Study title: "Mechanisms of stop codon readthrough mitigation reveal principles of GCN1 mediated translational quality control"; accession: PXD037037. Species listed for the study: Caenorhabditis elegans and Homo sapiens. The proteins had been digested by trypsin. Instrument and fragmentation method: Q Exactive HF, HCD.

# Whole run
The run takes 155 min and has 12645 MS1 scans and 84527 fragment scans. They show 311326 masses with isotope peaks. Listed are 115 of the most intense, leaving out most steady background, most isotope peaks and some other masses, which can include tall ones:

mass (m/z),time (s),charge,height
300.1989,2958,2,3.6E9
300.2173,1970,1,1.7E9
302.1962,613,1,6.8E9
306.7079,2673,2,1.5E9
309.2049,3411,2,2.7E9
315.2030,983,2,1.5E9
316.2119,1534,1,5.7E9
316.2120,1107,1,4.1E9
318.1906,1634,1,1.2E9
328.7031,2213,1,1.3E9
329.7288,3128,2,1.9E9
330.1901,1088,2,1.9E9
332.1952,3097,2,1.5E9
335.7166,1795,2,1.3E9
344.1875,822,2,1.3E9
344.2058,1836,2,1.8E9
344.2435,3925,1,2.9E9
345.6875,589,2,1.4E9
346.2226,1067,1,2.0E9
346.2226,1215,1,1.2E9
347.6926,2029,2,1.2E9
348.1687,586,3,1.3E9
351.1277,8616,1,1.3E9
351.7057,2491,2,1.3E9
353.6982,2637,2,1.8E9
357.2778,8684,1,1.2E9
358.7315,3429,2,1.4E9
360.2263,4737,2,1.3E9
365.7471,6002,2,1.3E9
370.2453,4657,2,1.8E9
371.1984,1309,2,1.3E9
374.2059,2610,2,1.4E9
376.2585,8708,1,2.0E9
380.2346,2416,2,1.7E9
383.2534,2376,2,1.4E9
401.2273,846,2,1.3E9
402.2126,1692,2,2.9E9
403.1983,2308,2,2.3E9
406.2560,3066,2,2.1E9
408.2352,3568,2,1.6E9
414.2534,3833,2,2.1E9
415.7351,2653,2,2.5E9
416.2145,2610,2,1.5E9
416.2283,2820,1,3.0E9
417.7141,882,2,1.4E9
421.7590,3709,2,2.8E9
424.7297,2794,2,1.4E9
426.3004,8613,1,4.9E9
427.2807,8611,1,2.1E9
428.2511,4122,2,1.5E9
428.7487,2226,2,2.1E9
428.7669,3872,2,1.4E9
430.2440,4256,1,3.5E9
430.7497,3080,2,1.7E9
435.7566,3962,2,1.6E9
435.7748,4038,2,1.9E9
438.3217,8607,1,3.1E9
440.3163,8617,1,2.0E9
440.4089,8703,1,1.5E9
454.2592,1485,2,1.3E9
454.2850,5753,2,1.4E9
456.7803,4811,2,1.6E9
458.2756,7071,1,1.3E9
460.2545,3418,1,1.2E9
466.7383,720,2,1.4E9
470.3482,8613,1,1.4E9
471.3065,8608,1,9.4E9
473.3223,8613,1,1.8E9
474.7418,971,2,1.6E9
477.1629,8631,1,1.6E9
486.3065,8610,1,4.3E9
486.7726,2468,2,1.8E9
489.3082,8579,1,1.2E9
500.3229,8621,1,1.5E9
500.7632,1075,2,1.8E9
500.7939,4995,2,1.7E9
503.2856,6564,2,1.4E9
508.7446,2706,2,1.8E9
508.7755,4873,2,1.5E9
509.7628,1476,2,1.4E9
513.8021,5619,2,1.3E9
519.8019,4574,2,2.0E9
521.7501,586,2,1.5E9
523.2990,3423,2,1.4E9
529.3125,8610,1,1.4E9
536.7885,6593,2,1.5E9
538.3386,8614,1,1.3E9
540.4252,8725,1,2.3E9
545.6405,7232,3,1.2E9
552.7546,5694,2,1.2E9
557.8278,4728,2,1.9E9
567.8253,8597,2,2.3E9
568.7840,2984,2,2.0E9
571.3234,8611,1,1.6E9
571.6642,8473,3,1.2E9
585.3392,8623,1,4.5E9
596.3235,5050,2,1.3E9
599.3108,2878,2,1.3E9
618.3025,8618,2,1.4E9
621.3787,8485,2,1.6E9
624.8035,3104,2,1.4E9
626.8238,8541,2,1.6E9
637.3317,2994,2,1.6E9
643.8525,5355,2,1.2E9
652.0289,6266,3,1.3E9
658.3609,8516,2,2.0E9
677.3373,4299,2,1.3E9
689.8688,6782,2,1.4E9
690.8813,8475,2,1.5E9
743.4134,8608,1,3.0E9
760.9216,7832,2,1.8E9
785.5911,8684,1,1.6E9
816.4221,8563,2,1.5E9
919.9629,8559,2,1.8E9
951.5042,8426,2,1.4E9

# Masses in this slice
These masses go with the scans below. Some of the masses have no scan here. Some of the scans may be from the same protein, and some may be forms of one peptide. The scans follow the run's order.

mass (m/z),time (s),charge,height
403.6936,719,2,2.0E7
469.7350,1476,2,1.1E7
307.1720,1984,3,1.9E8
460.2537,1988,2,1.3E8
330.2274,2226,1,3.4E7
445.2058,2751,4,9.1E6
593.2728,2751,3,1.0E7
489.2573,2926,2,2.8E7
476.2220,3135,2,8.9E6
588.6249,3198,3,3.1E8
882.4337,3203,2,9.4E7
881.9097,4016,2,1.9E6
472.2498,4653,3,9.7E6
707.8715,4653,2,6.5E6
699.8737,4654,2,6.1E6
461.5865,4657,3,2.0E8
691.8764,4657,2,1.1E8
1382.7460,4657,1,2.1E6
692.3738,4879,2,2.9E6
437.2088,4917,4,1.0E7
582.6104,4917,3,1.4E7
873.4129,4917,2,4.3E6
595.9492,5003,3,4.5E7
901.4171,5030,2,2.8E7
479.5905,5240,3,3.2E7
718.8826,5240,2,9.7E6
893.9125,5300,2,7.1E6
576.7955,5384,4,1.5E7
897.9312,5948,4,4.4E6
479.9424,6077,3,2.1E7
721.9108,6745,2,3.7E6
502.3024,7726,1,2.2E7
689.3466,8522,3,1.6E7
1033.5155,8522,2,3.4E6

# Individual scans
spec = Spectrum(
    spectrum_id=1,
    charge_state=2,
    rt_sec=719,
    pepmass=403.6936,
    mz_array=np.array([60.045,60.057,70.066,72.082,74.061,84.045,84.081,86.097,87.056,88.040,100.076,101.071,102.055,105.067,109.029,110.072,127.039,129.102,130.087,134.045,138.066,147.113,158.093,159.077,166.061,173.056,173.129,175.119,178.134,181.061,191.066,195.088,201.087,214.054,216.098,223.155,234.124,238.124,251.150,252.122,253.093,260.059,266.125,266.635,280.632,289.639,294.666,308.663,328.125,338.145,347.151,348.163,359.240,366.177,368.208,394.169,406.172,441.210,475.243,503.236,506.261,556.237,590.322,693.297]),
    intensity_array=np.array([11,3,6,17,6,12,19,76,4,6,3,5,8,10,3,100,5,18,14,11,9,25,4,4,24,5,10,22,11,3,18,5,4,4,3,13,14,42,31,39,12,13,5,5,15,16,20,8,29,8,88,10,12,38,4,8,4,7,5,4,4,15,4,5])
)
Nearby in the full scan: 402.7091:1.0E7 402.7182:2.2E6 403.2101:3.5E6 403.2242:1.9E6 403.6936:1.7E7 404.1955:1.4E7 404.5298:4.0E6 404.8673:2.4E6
Ranked matches:
#1 LHDLHGD (confident)
From: Small ribosomal subunit protein eS1 (rps-3A, P48154)
Ion assignments:
86.10  immonium L/I
88.04  immonium D
110.07  immonium H
134.05  y1
173.06  y2-H2O
191.07  y2
195.09  internal HG
223.16  a2
251.15  b2
253.09  internal HD
308.66  b5++
328.13  y3
338.15  y6-H2O++
347.15  y6++
348.16  b3-H2O
366.18  b3
441.21  y4
503.24  internal HDLH
556.24  y5
693.30  y6

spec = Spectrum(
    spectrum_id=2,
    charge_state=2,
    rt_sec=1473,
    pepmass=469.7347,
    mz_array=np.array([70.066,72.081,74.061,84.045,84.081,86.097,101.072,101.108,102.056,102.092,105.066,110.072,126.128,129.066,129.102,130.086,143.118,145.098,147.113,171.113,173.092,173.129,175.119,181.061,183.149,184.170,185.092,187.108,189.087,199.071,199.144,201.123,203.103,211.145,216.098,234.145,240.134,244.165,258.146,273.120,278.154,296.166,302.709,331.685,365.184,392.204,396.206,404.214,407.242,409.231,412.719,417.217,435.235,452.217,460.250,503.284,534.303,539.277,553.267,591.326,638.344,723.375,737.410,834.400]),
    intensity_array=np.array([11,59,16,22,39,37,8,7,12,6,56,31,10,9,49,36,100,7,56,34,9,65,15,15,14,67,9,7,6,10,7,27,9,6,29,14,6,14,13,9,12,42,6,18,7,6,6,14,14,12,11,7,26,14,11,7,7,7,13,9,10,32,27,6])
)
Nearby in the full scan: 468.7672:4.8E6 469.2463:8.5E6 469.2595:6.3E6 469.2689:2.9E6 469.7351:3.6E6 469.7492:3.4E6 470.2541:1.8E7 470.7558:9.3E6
Ranked matches:
#1 SQGITSSMK (confident)
From: Late endosomal/lysosomal adaptor and MAPK and MTOR activator 1 (CELE_Y45G5AL.1, Q8WTM0)
Ion assignments:
74.06  immonium T
84.05  immonium Q-NH3
84.08  immonium K-NH3
86.10  immonium L/I
101.07  immonium Q
101.11  immonium K
129.10  y1-H2O
130.09  y1-NH3
147.11  y1
199.07  b2-NH3
216.10  b2
273.12  b3
278.15  y2
365.18  y3
417.22  y8-H2O++
452.22  y4
553.27  y5
723.38  y7
834.40  y8-NH3

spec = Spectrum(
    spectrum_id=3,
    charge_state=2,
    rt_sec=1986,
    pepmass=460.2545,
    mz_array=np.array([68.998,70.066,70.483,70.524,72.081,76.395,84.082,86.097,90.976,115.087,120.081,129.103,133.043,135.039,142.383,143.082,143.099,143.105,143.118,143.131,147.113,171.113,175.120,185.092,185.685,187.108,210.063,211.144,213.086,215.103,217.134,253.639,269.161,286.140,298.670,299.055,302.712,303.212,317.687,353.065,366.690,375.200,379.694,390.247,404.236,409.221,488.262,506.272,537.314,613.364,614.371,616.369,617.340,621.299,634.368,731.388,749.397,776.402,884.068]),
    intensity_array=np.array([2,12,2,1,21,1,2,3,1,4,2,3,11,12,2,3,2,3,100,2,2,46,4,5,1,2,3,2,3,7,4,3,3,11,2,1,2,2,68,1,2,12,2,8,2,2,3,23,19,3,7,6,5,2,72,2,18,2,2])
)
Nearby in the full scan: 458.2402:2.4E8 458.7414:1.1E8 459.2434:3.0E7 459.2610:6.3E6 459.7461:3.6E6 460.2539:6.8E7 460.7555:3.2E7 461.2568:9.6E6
Ranked matches:
#1 AVDPFSRK (confident)
From: Small ribosomal subunit protein eS1 (rps-3A, P48154)
Ion assignments:
70.07  immonium P
72.08  immonium V
84.08  immonium K-NH3
120.08  immonium F
129.10  y1-H2O
143.12  a2
147.11  y1
171.11  b2
185.09  internal DP-CO
187.11  internal VD-CO
213.09  internal DP
215.10  internal VD
269.16  y4++
286.14  b3
303.21  y2
317.69  y5++
366.69  y6-NH3++
375.20  y6++
390.25  y3
488.26  internal PFSR
537.31  y4
617.34  y5-NH3
634.37  y5
731.39  y6-H2O
749.40  y6

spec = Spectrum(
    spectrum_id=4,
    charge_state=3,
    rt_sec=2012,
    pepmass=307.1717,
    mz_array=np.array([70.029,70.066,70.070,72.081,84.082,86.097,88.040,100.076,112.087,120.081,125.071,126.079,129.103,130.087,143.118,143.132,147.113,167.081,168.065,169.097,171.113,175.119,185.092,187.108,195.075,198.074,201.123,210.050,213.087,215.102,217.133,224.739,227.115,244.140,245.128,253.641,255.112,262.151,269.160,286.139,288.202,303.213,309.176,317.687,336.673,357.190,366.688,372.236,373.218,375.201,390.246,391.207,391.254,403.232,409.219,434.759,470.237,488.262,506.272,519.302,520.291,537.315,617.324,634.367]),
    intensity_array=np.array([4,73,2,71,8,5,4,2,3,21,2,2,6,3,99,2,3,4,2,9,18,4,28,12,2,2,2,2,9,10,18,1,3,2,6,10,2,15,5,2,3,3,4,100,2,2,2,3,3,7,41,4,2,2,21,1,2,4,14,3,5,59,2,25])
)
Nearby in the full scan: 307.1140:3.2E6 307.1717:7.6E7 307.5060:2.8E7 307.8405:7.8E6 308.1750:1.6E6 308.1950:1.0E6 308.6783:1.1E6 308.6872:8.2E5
Same neutral mass as scan 3, at another charge and at about the same time. Shared peaks include scan 3's y1, y2, y3, y4, y4++, y5, y5++ and y6++.
Ranked matches:
#1 AVDPFSRK (confident)
From: Small ribosomal subunit protein eS1 (rps-3A, P48154)
Ion assignments:
70.07  immonium P
72.08  immonium V
84.08  immonium K-NH3
88.04  immonium D
112.09  immonium R-NH3
120.08  immonium F
129.10  y1-H2O
130.09  y1-NH3
143.12  a2
147.11  y1
171.11  b2
185.09  internal DP-CO
187.11  internal VD-CO
213.09  internal DP
215.10  internal VD
217.13  internal PF-CO
244.14  internal SR
245.13  internal PF
269.16  y4++
286.14  b3
303.21  y2
309.18  y5-NH3++
317.69  y5++
366.69  y6-NH3++
372.24  y3-H2O
373.22  y3-NH3
375.20  y6++
390.25  y3
391.21  internal FSR
488.26  internal PFSR
519.30  y4-H2O
520.29  y4-NH3
537.32  y4
634.37  y5

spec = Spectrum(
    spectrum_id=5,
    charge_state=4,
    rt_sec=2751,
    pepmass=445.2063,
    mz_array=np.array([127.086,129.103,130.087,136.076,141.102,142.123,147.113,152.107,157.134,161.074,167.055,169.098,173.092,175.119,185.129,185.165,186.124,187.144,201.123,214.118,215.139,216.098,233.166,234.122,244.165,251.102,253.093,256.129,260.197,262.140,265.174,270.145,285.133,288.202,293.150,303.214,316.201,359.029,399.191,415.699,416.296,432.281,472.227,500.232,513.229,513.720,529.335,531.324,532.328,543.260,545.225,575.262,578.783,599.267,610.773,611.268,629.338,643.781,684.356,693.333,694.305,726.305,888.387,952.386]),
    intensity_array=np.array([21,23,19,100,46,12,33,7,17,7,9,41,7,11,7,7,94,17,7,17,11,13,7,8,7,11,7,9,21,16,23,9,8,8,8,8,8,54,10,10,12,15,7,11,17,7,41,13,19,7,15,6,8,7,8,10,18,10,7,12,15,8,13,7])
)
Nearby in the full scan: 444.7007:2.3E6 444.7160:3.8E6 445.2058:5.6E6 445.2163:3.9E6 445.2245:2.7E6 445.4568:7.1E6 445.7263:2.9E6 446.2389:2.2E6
Ranked matches:
#1 NVLTNFHAM[Oxidation]SM[Oxidation]THDK (confident)
From: Small ribosomal subunit protein eS1 (rps-3A, P48154)
Ion assignments:
129.10  y1-H2O
130.09  y1-NH3
147.11  y1
186.12  a2
214.12  b2
262.14  y2
513.23  y9-CH4SO++
545.23  y9++
694.31  y12-CH4SO++
726.31  y12++
888.39  y8-CH4SO
952.39  y8

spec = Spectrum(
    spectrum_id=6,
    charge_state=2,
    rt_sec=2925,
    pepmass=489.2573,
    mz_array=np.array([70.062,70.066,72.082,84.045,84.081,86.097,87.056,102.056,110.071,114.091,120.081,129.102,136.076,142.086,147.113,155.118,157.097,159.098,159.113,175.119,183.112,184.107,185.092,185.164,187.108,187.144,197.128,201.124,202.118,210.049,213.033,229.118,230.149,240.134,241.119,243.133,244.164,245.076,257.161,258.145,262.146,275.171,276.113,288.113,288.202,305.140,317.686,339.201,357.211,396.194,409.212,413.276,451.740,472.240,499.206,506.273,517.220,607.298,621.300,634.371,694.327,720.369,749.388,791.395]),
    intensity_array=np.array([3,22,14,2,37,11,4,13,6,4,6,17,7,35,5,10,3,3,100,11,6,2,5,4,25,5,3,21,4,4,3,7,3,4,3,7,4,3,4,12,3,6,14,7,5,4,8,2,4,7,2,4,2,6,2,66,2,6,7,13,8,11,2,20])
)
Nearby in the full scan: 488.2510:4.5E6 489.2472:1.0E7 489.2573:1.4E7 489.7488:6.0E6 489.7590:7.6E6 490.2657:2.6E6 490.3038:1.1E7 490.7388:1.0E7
Ranked matches:
#1 K[Carboxymethyl]AVDPFSR (likely)
From: Small ribosomal subunit protein eS1 (rps-3A, P48154), if the peptide is right
Ion assignments:
70.07  immonium P
72.08  immonium V
120.08  immonium F
159.11  a1
175.12  y1
230.15  a2
240.13  b2-H2O
241.12  b2-NH3
258.15  b2
339.20  b3-H2O
357.21  b3
472.24  b4
506.27  y4
621.30  y5
720.37  y6

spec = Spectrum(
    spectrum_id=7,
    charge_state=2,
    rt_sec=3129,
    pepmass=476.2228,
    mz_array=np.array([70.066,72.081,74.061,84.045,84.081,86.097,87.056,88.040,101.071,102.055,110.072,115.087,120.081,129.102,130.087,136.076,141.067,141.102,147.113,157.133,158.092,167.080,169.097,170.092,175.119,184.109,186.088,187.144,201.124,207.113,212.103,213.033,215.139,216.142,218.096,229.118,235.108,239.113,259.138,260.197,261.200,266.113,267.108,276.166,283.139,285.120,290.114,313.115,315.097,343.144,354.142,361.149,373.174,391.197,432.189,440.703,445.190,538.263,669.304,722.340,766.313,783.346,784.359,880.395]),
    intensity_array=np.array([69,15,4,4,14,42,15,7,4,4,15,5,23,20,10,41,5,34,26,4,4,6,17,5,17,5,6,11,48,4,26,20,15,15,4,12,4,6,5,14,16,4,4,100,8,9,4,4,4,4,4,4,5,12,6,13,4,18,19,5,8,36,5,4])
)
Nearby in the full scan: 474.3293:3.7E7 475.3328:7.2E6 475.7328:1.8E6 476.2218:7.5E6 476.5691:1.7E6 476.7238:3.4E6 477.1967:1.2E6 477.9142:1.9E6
Ranked matches:
#1 APNMFN[Deamidated]TR (confident)
From: Small ribosomal subunit protein eS1 (rps-3A, P48154)
Ion assignments:
70.07  immonium P
74.06  immonium T
87.06  immonium N
120.08  immonium F
141.10  a2
158.09  y1-NH3
169.10  b2
175.12  y1
184.11  internal PN-CO
212.10  internal PN
259.14  y2-NH3
266.11  b3-NH3
276.17  y2
283.14  b3
343.14  internal PNM
391.20  y3
432.19  y7-NH3++
440.70  y7++
538.26  y4
669.30  y5
766.31  y6-NH3
783.35  y6
880.40  y7

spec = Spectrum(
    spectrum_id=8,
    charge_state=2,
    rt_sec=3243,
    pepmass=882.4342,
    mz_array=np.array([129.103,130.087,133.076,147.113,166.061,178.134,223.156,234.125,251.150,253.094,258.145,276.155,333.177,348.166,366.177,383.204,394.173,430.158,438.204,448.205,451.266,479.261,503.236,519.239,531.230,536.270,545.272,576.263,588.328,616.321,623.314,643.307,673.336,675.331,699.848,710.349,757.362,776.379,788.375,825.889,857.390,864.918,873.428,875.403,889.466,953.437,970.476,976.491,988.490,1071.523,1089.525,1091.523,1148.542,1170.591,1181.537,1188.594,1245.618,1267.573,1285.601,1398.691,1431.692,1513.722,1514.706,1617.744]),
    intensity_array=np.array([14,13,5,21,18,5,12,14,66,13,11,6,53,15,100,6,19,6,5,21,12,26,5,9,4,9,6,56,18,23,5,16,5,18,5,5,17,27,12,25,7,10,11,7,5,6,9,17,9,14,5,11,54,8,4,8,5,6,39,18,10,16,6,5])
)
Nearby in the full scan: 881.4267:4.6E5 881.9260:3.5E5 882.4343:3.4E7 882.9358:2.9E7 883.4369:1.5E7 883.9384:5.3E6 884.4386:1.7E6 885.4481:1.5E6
Against scan 1, this peptide measures about 957.48 Da heavier. Recurring here: scan 1's b2 and b3. Shifted by that mass: that scan's y1 to 1091.52 (y11 here), y2 to 1148.54 (y12 here), y3 to 1285.60 (y13 here), y4 to 1398.69 (y14 here), y5 to 1513.72 (y15 here).
Ranked matches:
#1 LHDLHGDSITVGADGEK (confident)
From: Small ribosomal subunit protein eS1 (rps-3A, P48154)
Ion assignments:
129.10  y1-H2O
130.09  y1-NH3
147.11  y1
223.16  a2
251.15  b2
253.09  internal HD
258.15  y2-H2O
276.16  y2
333.18  y3
348.17  b3-H2O
366.18  b3
438.20  b8++
448.21  y4
451.27  a4
479.26  b4
503.24  internal HDLH
519.24  y5
536.27  b10-H2O++
545.27  b10++
576.26  y6
588.33  a5
616.32  b5
623.31  b12++
643.31  y13++
673.34  b6
675.33  y7
699.85  y14++
757.36  y15++
776.38  y8
788.38  b7
825.89  y16++
857.39  b8-H2O
873.43  p-H2O++
875.40  b8
889.47  y9
970.48  b9-H2O
976.49  y10
988.49  b9
1071.52  b10-H2O
1089.53  b10
1091.52  y11
1148.54  y12
1170.59  b11-H2O
1188.59  b11
1245.62  b12
1285.60  y13
1398.69  y14
1431.69  b14
1513.72  y15
1617.74  b16

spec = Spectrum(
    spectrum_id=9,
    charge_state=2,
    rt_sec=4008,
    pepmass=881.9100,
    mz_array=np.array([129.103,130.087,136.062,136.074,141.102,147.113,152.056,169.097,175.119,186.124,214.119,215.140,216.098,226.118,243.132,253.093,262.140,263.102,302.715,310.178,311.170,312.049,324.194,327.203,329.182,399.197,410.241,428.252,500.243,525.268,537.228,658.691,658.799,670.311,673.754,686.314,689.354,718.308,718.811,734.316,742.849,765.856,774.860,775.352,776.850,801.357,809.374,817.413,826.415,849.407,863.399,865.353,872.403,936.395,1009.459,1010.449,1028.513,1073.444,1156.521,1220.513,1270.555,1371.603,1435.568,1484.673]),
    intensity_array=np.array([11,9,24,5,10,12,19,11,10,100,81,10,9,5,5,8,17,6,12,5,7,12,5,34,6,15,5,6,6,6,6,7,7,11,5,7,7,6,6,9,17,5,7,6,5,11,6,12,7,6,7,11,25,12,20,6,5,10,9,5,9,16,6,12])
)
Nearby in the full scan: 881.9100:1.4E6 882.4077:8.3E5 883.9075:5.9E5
Ranked matches:
#1 NVLTNFHAMSM[Oxidation]THDK via the M+1 peak (probable)
From: Small ribosomal subunit protein eS1 (rps-3A, P48154)
Ion assignments:
129.10  y1-H2O
130.09  y1-NH3
147.11  y1
186.12  a2
214.12  b2
215.14  internal LT
216.10  internal TN
253.09  internal HD
262.14  y2
310.18  b3-NH3
311.17  internal LTN-H2O
327.20  b3
329.18  internal LTN
399.20  y3
410.24  b4-H2O
428.25  b4
500.24  y4
525.27  b5-NH3
537.23  y9++
670.31  y6-CH4SO
689.35  b6
718.31  y12++
718.81  y12++ iso1
734.32  y6
742.85  y13-CH4SO++
765.86  y13-H2O++
774.86  y13++
801.36  y7-CH4SO
826.42  b7
849.41  p-CH4SO++
865.35  y7
872.40  p-H2O++
936.40  y8
1028.51  b9
1073.44  y9
1156.52  y10-CH4SO
1220.51  y10
1270.56  y11-CH4SO
1371.60  y12-CH4SO

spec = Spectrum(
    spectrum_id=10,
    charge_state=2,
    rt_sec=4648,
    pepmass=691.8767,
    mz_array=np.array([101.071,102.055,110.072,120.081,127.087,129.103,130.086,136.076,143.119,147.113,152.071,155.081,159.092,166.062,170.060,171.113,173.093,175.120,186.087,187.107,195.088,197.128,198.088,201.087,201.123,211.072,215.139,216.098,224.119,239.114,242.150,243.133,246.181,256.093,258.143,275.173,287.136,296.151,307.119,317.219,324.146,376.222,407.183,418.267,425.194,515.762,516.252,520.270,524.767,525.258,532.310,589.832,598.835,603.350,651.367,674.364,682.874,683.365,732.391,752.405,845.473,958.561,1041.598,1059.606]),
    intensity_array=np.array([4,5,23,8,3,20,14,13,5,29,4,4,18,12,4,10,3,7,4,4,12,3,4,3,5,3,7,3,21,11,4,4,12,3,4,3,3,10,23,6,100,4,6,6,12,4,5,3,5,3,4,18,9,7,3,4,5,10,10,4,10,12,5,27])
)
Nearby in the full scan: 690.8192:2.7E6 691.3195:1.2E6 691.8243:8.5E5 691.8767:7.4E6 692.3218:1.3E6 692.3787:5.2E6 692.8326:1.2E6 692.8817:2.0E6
Ranked matches:
#1 WHTLIEANTAVK (confident)
From: Small ribosomal subunit protein eS1 (rps-3A, P48154)
Ion assignments:
102.06  immonium E
110.07  immonium H
129.10  y1-H2O
130.09  y1-NH3
143.12  internal AV-CO
147.11  y1
155.08  internal TA-H2O
159.09  immonium W
171.11  internal AV
173.09  internal TA
186.09  internal AN
197.13  internal TL-H2O
198.09  internal NT-H2O
201.09  internal EA
215.14  internal TL
216.10  internal NT
239.11  internal HT
243.13  internal IE
246.18  y2
287.14  internal ANT
296.15  a2
317.22  y3
324.15  b2
407.18  b3-H2O
418.27  y4
425.19  b3
520.27  b4-H2O
524.77  b9-H2O++
525.26  b9-NH3++
532.31  y5
589.83  y11-H2O++
598.84  y11++
603.35  y6
651.37  b5
682.87  p-H2O++
683.37  p-NH3++
732.39  y7
845.47  y8
958.56  y9
1041.60  y10-H2O
1059.61  y10

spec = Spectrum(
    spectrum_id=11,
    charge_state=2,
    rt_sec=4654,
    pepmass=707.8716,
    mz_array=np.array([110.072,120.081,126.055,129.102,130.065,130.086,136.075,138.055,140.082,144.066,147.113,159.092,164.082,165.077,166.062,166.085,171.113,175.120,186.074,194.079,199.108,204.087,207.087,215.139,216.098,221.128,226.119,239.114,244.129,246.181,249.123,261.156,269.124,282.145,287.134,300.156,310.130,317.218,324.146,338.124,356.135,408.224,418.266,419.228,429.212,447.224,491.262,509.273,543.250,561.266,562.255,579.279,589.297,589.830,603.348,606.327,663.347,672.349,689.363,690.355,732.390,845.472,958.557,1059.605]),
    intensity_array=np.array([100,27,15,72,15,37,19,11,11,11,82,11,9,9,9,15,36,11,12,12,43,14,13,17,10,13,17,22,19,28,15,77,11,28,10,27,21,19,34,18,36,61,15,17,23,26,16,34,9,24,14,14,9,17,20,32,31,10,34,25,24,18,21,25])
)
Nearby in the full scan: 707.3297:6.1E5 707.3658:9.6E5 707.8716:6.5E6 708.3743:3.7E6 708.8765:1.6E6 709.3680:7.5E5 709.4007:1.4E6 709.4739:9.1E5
Against scan 10, this peptide measures about 31.99 Da heavier. Recurring here: scan 10's y2, y3, y4, y6, y7, y8, y9 and y10. Moved by the same mass: that scan's b2 to 356.14.
Ranked matches:
#1 W[Dioxidation]HTLIEANTAVK (probable)
From: Small ribosomal subunit protein eS1 (rps-3A, P48154)
Ion assignments:
110.07  immonium H
129.10  y1-H2O
130.09  y1-NH3
147.11  y1
159.09  immonium W
246.18  y2
269.12  internal ANT-H2O
287.13  internal ANT
317.22  y3
338.12  b2-H2O
356.14  b2
418.27  y4
589.83  y11-H2O++
603.35  y6
732.39  y7
845.47  y8
958.56  y9
1059.61  y10

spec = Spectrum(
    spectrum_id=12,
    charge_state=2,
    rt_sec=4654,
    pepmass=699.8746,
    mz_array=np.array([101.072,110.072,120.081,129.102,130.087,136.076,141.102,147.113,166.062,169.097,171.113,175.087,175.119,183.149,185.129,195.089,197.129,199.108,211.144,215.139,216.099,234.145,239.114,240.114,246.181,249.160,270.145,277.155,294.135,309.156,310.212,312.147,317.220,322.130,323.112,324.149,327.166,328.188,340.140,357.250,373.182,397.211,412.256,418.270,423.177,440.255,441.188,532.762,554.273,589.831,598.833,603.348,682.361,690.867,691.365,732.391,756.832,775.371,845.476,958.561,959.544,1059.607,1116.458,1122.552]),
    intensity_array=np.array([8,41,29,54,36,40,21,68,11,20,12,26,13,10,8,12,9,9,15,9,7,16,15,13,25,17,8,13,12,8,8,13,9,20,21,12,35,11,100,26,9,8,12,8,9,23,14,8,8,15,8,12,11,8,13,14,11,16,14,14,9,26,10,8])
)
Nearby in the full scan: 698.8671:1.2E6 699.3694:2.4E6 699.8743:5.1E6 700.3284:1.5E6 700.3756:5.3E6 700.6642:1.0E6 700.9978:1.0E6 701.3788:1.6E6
Against scan 10, this peptide measures about 16.00 Da heavier. Shared peaks include that scan's y3, y4, y6, y7, y8, y9, y10 and y11++. Moved by the same mass: scan 10's b2 to 340.14, b3 to 441.19.
Ranked matches:
#1 W[Oxidation]HTLIEANTAVK (likely)
From: Small ribosomal subunit protein eS1 (rps-3A, P48154), if the peptide is right
Ion assignments:
110.07  immonium H
129.10  y1-H2O
130.09  y1-NH3
147.11  y1
171.11  internal AV
175.09  a1
197.13  internal TL-H2O
215.14  internal TL
216.10  internal NT
239.11  internal HT
246.18  y2
312.15  a2
317.22  y3
322.13  b2-H2O
340.14  b2
418.27  y4
423.18  b3-H2O
441.19  b3
532.76  b9-H2O++
554.27  b4
589.83  y11-H2O++
598.83  y11++
603.35  y6
690.87  p-H2O++
691.37  p-NH3++
732.39  y7
845.48  y8
958.56  y9
1059.61  y10

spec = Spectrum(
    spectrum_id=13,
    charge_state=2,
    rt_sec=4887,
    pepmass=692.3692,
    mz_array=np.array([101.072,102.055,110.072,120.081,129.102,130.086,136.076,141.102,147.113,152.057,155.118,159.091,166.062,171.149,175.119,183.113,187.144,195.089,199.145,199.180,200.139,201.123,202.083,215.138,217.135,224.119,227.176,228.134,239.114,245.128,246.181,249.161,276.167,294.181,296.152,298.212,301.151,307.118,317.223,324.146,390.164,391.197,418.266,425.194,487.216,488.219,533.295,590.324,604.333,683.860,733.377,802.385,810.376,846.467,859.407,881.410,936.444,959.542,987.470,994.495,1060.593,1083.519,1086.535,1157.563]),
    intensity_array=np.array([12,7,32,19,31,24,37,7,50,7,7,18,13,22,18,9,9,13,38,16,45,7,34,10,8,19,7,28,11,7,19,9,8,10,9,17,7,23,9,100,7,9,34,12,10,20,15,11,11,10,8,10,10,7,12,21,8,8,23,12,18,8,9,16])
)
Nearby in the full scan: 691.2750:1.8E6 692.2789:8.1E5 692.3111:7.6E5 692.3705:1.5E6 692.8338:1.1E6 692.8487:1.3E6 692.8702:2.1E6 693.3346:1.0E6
Relative to scan 10, the neutral mass is about 0.98 Da heavier. Recurring here: scan 10's b2, b3, y1, y2, y3 and y4. Shifted by that mass: scan 10's y5 to 533.30, y6 to 604.33, y7 to 733.38, y8 to 846.47, y9 to 959.54.
Ranked matches:
#1 WHTLIEAN[Deamidated]TAVK (confident)
From: Small ribosomal subunit protein eS1 (rps-3A, P48154)
Ion assignments:
102.06  immonium E
110.07  immonium H
129.10  y1-H2O
130.09  y1-NH3
147.11  y1
159.09  immonium W
246.18  y2
296.15  a2
317.22  y3
324.15  b2
418.27  y4
425.19  b3
533.30  y5
590.32  y11-H2O++
604.33  y6
683.86  p-NH3++
733.38  y7
846.47  y8
959.54  y9
1060.59  y10

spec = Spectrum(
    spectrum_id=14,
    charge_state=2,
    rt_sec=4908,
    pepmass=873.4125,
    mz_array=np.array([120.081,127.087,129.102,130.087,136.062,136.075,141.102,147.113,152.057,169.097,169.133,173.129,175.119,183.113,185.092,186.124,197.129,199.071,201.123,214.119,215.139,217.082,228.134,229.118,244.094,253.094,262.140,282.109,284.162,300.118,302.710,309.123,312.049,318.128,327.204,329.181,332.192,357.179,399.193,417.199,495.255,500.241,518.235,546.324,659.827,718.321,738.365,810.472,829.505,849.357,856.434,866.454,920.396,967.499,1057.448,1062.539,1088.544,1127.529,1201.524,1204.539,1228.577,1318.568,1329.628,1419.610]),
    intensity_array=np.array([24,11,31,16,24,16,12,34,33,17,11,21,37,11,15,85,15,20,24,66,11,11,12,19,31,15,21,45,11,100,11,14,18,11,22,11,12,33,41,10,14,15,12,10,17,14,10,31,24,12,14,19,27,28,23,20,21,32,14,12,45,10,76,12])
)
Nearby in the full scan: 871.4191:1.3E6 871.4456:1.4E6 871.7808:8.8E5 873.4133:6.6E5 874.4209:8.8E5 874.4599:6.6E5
Compared with scan 5, the neutral mass is about 31.99 Da lighter. Shared peaks include that scan's b2, y1 and y2. Moved by the same mass: scan 5's y8 to 920.40.
Ranked matches:
#1 NVLTNFHAMSMTHDK (confident)
From: Small ribosomal subunit protein eS1 (rps-3A, P48154)
Ion assignments:
120.08  immonium F
129.10  y1-H2O
130.09  y1-NH3
147.11  y1
186.12  a2
214.12  b2
262.14  y2
327.20  b3
329.18  internal LTN
399.19  y3
500.24  y4
718.32  y6
849.36  y7
920.40  y8
1057.45  y9
1204.54  y10
1228.58  b11-H2O
1318.57  y11
1329.63  b12-H2O
1419.61  y12

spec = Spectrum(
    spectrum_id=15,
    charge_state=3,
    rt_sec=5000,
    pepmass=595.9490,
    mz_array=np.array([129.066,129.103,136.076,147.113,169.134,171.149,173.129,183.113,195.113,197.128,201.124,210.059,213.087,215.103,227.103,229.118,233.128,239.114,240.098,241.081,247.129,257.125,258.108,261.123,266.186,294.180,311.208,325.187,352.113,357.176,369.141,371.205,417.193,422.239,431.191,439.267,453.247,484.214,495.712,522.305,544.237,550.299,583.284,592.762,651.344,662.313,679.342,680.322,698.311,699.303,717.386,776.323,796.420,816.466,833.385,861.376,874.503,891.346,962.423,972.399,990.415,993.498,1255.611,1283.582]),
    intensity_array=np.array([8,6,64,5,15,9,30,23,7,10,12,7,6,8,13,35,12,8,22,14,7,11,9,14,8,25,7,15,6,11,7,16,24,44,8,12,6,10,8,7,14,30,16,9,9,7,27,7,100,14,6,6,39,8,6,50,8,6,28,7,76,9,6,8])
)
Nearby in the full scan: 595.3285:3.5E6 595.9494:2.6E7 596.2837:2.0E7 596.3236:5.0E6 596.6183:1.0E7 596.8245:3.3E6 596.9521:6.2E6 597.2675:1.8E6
Ranked matches:
#1 VDRPDDYEPPVQQEV (confident)
From: Small ribosomal subunit protein eS1 (rps-3A, P48154)
Ion assignments:
136.08  immonium Y
169.13  internal PV-CO
195.11  internal PP
197.13  internal PV
213.09  internal PD
215.10  b2
227.10  internal EP
229.12  y2-H2O
240.10  internal QE-H2O
247.13  y2
257.13  internal QQ
258.11  internal QE
294.18  internal PPV
325.19  internal PVQ
357.18  y3-H2O
371.21  b3
422.24  internal PPVQ
431.19  b7++
453.25  internal PVQQ
484.21  internal DRPD
495.71  b8++
544.24  b9++
550.30  internal PPVQQ
583.28  b5
592.76  b10++
679.34  internal PPVQQE
698.31  b6
796.42  y7
861.38  b7
962.42  a8
972.40  b8-H2O
990.42  b8
1283.58  b11

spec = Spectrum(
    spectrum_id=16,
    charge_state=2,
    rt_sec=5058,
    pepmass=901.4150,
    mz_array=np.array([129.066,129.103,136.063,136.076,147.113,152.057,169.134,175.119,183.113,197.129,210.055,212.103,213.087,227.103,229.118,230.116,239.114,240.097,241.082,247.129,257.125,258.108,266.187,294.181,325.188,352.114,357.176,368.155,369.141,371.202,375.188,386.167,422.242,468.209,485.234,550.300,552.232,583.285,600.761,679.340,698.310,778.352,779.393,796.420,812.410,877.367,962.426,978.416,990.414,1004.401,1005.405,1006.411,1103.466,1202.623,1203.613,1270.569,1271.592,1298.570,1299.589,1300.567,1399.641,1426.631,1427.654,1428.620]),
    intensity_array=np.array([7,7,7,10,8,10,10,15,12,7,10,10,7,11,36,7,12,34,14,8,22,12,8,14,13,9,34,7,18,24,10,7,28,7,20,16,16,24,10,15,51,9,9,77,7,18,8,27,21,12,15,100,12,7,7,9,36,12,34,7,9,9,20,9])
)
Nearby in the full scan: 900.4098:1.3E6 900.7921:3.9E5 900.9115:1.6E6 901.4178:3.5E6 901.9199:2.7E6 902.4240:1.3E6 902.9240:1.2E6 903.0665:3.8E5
Ranked matches: no confident match

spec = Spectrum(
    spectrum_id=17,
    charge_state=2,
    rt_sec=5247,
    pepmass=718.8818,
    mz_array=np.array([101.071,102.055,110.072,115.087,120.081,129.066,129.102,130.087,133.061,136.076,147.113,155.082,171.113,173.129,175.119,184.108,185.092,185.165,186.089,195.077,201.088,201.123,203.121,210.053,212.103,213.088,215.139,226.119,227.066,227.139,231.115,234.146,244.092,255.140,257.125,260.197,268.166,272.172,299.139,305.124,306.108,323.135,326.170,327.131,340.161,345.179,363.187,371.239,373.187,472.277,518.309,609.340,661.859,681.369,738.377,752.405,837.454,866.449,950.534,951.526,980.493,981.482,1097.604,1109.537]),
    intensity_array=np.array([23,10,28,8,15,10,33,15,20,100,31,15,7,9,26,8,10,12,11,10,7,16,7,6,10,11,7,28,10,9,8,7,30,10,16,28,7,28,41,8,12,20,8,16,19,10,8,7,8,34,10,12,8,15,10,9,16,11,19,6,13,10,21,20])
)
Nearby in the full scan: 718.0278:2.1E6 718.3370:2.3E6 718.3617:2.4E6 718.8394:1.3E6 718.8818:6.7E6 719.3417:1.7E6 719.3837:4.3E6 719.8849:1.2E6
Ranked matches:
#1 NPQFLVEHPDLK (confident)
From: Late endosomal/lysosomal adaptor and MAPK and MTOR activator 1 (CELE_Y45G5AL.1, Q8WTM0)
Ion assignments:
101.07  immonium Q
102.06  immonium E
110.07  immonium H
120.08  immonium F
129.10  y1-H2O
130.09  y1-NH3
147.11  y1
184.11  a2
195.08  b2-NH3
212.10  b2
260.20  y2
323.14  b3-NH3
326.17  internal PDL
340.16  b3
373.19  internal PQF
472.28  y4
609.34  y5
661.86  y11++
681.37  b6-H2O
738.38  y6
837.45  y7
950.53  y8
1097.60  y9
Probably mixed in: YYENNAYFVPR, 2+, precursor 718.34. Ions: y1 175.12, y2 272.17, y3 371.24, y4 518.31, y7 866.45, y8 980.49, y9 1109.54

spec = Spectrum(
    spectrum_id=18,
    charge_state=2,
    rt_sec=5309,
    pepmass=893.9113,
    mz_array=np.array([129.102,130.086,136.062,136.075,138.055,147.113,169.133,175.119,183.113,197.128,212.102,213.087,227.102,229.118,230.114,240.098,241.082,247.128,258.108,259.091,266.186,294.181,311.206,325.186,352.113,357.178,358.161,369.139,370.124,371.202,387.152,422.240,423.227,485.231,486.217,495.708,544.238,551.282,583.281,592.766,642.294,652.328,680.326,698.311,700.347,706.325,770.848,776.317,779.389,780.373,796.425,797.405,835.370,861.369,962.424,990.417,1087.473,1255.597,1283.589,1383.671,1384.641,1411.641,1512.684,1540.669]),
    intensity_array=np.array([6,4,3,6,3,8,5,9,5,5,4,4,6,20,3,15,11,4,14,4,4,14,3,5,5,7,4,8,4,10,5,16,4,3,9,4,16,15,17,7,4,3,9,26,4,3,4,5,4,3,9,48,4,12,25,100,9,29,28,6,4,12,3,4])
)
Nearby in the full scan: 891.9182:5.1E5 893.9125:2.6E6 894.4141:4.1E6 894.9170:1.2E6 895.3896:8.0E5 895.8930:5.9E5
Relative to scan 15, this peptide measures about 0.98 Da heavier. The peaks in common include that scan's b6, b7, b8, b8++, b9++, b10++, b11 and y2. Shifted by that mass: that scan's y7 to 797.41.
Ranked matches:
#1 VDRPDDYEPPVQQ[Deamidated]EV (confident)
From: Small ribosomal subunit protein eS1 (rps-3A, P48154)
Ion assignments:
136.08  immonium Y
169.13  internal PV-CO
197.13  internal PV
213.09  internal PD
227.10  internal EP
229.12  y2-H2O
230.11  internal QQ[Deamidated]-CO
241.08  internal Q[Deamidated]E-H2O
247.13  y2
258.11  internal QQ[Deamidated]
259.09  internal Q[Deamidated]E
294.18  internal PPV
325.19  internal PVQ
357.18  internal VQQ[Deamidated]
358.16  y3-H2O
369.14  internal QQ[Deamidated]E-H2O
371.20  b3
387.15  internal QQ[Deamidated]E
422.24  internal PPVQ
486.22  y4-H2O
495.71  b8++
544.24  b9++
551.28  internal PPVQQ[Deamidated]
583.28  b5
592.77  b10++
642.29  b11++
680.33  internal PPVQQ[Deamidated]E
698.31  b6
700.35  y6
706.33  b12++
770.85  b13++
779.39  y7-H2O
780.37  y7-NH3
797.41  y7
835.37  b14++
861.37  b7
962.42  a8
990.42  b8
1087.47  b9
1255.60  a11
1283.59  b11
1411.64  b12
1512.68  a13
1540.67  b13

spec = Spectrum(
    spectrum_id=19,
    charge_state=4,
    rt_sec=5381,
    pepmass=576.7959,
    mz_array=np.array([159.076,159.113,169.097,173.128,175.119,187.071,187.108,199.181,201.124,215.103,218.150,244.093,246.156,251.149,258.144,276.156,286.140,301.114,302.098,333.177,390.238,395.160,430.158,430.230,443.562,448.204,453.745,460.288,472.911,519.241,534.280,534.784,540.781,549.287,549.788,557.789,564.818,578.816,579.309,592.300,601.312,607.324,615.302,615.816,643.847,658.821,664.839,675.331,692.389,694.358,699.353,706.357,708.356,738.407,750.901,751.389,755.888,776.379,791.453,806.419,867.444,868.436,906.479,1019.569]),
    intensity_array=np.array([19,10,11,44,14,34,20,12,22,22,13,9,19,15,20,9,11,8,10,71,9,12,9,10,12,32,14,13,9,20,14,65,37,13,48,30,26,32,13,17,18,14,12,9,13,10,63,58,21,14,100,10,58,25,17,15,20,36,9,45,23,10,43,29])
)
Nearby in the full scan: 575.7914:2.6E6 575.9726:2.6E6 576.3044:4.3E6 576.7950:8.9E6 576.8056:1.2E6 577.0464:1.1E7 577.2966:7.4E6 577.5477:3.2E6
Relative to scan 8, the neutral mass is about 540.30 Da heavier. Shared peaks include that scan's y2, y3, y4, y5, y7 and y8. Shifted by that mass, divided by the ion's charge: scan 8's b2 to 791.45 (b7 here), b3 to 906.48 (b8 here), b4 to 1019.57 (b9 here), b8++ to 708.36 (b13++ here).
Ranked matches:
#1 VDLGRLHDLHGDSITVGADGEK (confident)
From: Small ribosomal subunit protein eS1 (rps-3A, P48154)
Ion assignments:
159.08  internal AD-CO
173.13  internal SI-CO
187.07  internal AD
187.11  a2
201.12  internal SI
215.10  b2
244.09  internal GAD
251.15  internal LH
258.14  y2-H2O
276.16  y2
286.14  internal DLG
301.11  internal GADG
302.10  internal DGE
333.18  y3
443.56  b12+++
448.20  y4
453.75  b8++
519.24  y5
578.82  b10++
607.32  b11++
664.84  b12++
675.33  y7
699.35  b13-H2O++
708.36  b13++
755.89  b14-H2O++
776.38  y8
791.45  b7
806.42  b15-H2O++
906.48  b8
1019.57  b9

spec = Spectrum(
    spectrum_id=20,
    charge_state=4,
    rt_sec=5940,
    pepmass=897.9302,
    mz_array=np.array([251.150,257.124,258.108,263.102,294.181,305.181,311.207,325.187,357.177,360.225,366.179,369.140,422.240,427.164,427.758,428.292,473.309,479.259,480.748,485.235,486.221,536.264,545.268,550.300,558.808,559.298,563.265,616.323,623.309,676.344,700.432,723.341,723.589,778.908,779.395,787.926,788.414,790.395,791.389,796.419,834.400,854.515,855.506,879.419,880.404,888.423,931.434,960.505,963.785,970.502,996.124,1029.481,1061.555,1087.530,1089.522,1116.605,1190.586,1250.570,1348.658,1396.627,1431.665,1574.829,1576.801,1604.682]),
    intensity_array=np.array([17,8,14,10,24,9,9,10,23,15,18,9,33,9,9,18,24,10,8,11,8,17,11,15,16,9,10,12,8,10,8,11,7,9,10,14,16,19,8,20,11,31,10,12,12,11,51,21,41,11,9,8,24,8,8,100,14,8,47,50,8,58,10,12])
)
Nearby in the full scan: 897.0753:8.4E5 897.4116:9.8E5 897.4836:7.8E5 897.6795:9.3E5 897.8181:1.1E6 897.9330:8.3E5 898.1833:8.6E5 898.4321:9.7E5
Ranked matches:
#1 LHDLHGDSITVGADGEK[Carboxymethyl]VDRPDDYEPPVQQEV (unlikely)
From: Small ribosomal subunit protein eS1 (rps-3A, P48154), if the peptide is right
Ion assignments:
251.15  b2
294.18  internal PPV
325.19  internal PVQ
357.18  y3-H2O
366.18  b3
422.24  internal PPVQ
479.26  b4
485.24  y4-H2O
486.22  y4-NH3
536.26  b10-H2O++
545.27  b10++
550.30  internal PPVQQ
616.32  b5
623.31  b12++
779.40  y7-NH3
796.42  y7
834.40  b23+++
1029.48  b28+++
1087.53  b20++
1089.52  b10
1250.57  y22++
1348.66  y24-H2O++
1431.67  b14

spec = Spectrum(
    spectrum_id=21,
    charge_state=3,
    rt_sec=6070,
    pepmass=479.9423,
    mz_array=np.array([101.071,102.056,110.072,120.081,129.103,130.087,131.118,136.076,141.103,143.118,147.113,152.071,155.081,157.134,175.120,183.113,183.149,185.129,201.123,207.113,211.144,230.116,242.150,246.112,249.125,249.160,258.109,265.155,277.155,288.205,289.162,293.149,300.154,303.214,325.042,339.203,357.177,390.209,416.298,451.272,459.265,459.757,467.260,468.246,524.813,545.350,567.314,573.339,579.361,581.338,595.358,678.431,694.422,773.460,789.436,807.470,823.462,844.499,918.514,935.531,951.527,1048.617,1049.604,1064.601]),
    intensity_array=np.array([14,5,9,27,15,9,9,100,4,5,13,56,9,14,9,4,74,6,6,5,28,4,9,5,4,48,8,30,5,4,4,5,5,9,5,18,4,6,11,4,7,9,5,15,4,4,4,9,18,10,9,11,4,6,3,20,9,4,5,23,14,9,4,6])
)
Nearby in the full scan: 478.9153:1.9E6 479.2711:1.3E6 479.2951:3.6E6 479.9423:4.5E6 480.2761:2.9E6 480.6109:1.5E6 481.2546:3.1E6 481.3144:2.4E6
Ranked matches:
#1 LYP[Oxidation]LQEVYIRK (likely)
From: Small ribosomal subunit protein eS1 (rps-3A, P48154), if the peptide is right
Ion assignments:
101.07  immonium Q
102.06  immonium E
129.10  y1-H2O
130.09  y1-NH3
136.08  immonium Y
147.11  y1
249.16  a2
277.16  b2
303.21  y2
357.18  internal QEV
416.30  y3
459.27  y7-H2O++
459.76  y7-NH3++
524.81  y8++
579.36  y4
581.34  y9++
678.43  y5
807.47  y6
918.51  y7-NH3
935.53  y7
1048.62  y8

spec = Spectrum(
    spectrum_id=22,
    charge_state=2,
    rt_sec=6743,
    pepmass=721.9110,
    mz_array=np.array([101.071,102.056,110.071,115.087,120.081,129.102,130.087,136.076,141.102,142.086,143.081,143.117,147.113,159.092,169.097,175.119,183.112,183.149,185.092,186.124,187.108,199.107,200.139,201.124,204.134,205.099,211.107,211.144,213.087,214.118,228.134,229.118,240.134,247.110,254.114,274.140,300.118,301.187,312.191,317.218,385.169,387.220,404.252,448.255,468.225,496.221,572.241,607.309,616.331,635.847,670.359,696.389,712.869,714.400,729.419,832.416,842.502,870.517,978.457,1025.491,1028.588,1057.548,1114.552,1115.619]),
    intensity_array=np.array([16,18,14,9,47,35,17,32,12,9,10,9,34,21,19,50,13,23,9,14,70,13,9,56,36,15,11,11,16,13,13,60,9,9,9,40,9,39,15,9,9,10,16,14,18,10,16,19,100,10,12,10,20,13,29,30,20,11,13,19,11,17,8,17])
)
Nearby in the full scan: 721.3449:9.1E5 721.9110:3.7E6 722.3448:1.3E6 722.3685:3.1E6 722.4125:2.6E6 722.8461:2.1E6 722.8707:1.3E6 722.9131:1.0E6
Ranked matches:
#1 EVVSK[Carboxymethyl]LIPDSIGK (likely)
From: Small ribosomal subunit protein eS1 (rps-3A, P48154), if the peptide is right
Ion assignments:
102.06  a1
129.10  y1-H2O
130.09  y1-NH3
147.11  y1
183.15  internal IP-CO
185.09  internal PD-CO
186.12  y2-H2O
187.11  y2-NH3
201.12  a2
204.13  y2
211.11  b2-H2O
211.14  internal IP
213.09  internal PD
229.12  b2
274.14  internal SK[Carboxymethyl]
300.12  internal PDS
317.22  y3
387.22  y4-NH3
404.25  y4
616.33  y6
696.39  b6-H2O
714.40  b6
729.42  y7
842.50  y8
1028.59  y9
1115.62  y10

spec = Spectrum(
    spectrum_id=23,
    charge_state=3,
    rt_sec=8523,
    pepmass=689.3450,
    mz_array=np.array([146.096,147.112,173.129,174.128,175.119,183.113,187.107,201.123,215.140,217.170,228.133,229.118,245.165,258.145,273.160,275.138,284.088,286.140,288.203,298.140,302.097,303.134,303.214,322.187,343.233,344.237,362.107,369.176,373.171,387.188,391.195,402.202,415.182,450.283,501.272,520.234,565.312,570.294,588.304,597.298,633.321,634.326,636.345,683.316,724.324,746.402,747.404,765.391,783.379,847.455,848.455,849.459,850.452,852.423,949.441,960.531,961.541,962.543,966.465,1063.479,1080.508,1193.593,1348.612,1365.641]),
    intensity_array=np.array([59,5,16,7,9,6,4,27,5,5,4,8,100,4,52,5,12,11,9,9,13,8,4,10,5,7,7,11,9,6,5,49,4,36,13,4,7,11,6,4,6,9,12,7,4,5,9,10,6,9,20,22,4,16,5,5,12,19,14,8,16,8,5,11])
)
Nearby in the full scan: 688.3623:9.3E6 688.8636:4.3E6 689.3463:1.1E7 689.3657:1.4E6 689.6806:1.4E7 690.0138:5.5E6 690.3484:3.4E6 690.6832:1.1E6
Ranked matches:
#1 [Delta:H(2)C(2)]-VFEVSLGDLNNSEADFRK (probable)
From: Small ribosomal subunit protein eS1 (rps-3A, P48154)
Ion assignments:
147.11  y1
173.13  internal SL-CO
183.11  internal SL-H2O
187.11  internal VS
201.12  internal SL
228.13  internal LN
229.12  internal EV
245.17  a2
258.15  internal SLG
273.16  b2
286.14  internal LGD
303.21  y2
373.17  internal SLGD
402.20  b3
450.28  y3
501.27  b4
565.31  y4
570.29  b5-H2O
588.30  b5
597.30  y10++
636.35  y5
683.32  y12++
765.39  y6
783.38  y14++
852.42  y7
949.44  y8-NH3
966.47  y8
1063.48  y9-NH3
1080.51  y9
1193.59  y10
1348.61  y12-NH3
1365.64  y12

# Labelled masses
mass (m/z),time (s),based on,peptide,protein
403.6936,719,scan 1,LHDLHGD,rps-3A
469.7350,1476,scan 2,SQGITSSMK,Late endosomal/lysosomal adaptor and MAPK and MTOR activator 1 (Q8WTM0)
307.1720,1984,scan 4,AVDPFSRK,rps-3A
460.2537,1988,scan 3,AVDPFSRK,rps-3A
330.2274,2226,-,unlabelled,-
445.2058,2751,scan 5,NVLTNFHAM[Oxidation]SM[Oxidation]THDK,rps-3A
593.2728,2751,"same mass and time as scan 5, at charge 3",NVLTNFHAM[Oxidation]SM[Oxidation]THDK,rps-3A
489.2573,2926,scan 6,K[Carboxymethyl]AVDPFSR (uncertain),"rps-3A, if the peptide is right"
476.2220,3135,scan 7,APNMFN[Deamidated]TR,rps-3A
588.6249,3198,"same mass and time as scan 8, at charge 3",LHDLHGDSITVGADGEK,rps-3A
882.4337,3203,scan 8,LHDLHGDSITVGADGEK,rps-3A
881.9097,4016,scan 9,NVLTNFHAMSM[Oxidation]THDK via the M+1 peak,rps-3A
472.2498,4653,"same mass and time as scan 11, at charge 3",W[Dioxidation]HTLIEANTAVK,rps-3A
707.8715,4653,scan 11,W[Dioxidation]HTLIEANTAVK,rps-3A
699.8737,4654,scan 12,W[Oxidation]HTLIEANTAVK (uncertain),"rps-3A, if the peptide is right"
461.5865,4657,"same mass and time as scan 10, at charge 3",WHTLIEANTAVK,rps-3A
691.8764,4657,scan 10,WHTLIEANTAVK,rps-3A
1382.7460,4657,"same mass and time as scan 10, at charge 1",WHTLIEANTAVK,rps-3A
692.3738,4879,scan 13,WHTLIEAN[Deamidated]TAVK,rps-3A
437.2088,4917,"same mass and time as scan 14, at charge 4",NVLTNFHAMSMTHDK,rps-3A
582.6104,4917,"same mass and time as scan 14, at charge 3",NVLTNFHAMSMTHDK,rps-3A
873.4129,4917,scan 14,NVLTNFHAMSMTHDK,rps-3A
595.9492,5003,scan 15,VDRPDDYEPPVQQEV,rps-3A
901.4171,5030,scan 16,unlabelled,-
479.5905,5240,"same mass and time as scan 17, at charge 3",NPQFLVEHPDLK,Late endosomal/lysosomal adaptor and MAPK and MTOR activator 1 (Q8WTM0)
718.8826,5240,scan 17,NPQFLVEHPDLK,Late endosomal/lysosomal adaptor and MAPK and MTOR activator 1 (Q8WTM0)
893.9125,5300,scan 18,VDRPDDYEPPVQQ[Deamidated]EV,rps-3A
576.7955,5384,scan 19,VDLGRLHDLHGDSITVGADGEK,rps-3A
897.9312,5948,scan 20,LHDLHGDSITVGADGEK[Carboxymethyl]VDRPDDYEPPVQQEV (only a guess),"rps-3A, if the peptide is right"
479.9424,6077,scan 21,LYP[Oxidation]LQEVYIRK (uncertain),"rps-3A, if the peptide is right"
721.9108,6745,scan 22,EVVSK[Carboxymethyl]LIPDSIGK (uncertain),"rps-3A, if the peptide is right"
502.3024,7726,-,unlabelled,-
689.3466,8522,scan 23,[Delta:H(2)C(2)]-VFEVSLGDLNNSEADFRK,rps-3A
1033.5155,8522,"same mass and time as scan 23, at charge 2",[Delta:H(2)C(2)]-VFEVSLGDLNNSEADFRK,rps-3A

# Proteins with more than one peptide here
- Scans 1, 3, 4, 5, 7, 8, 9, 10, 11, 13, 14, 15, 18, 19 and 23: 9 peptides of Small ribosomal subunit protein eS1 (rps-3A, P48154). These scans cover residues 19-26, 33-40, 64-81, 93-107, 115-126 and 221-257 of its 257 residues. Scans 6, 12, 20, 21 and 22 may belong here too.
- Scans 2 and 17: 2 peptides of Late endosomal/lysosomal adaptor and MAPK and MTOR activator 1 (CELE_Y45G5AL.1, Q8WTM0). These scans cover residues 221-232 and 237-245 of its 275 residues.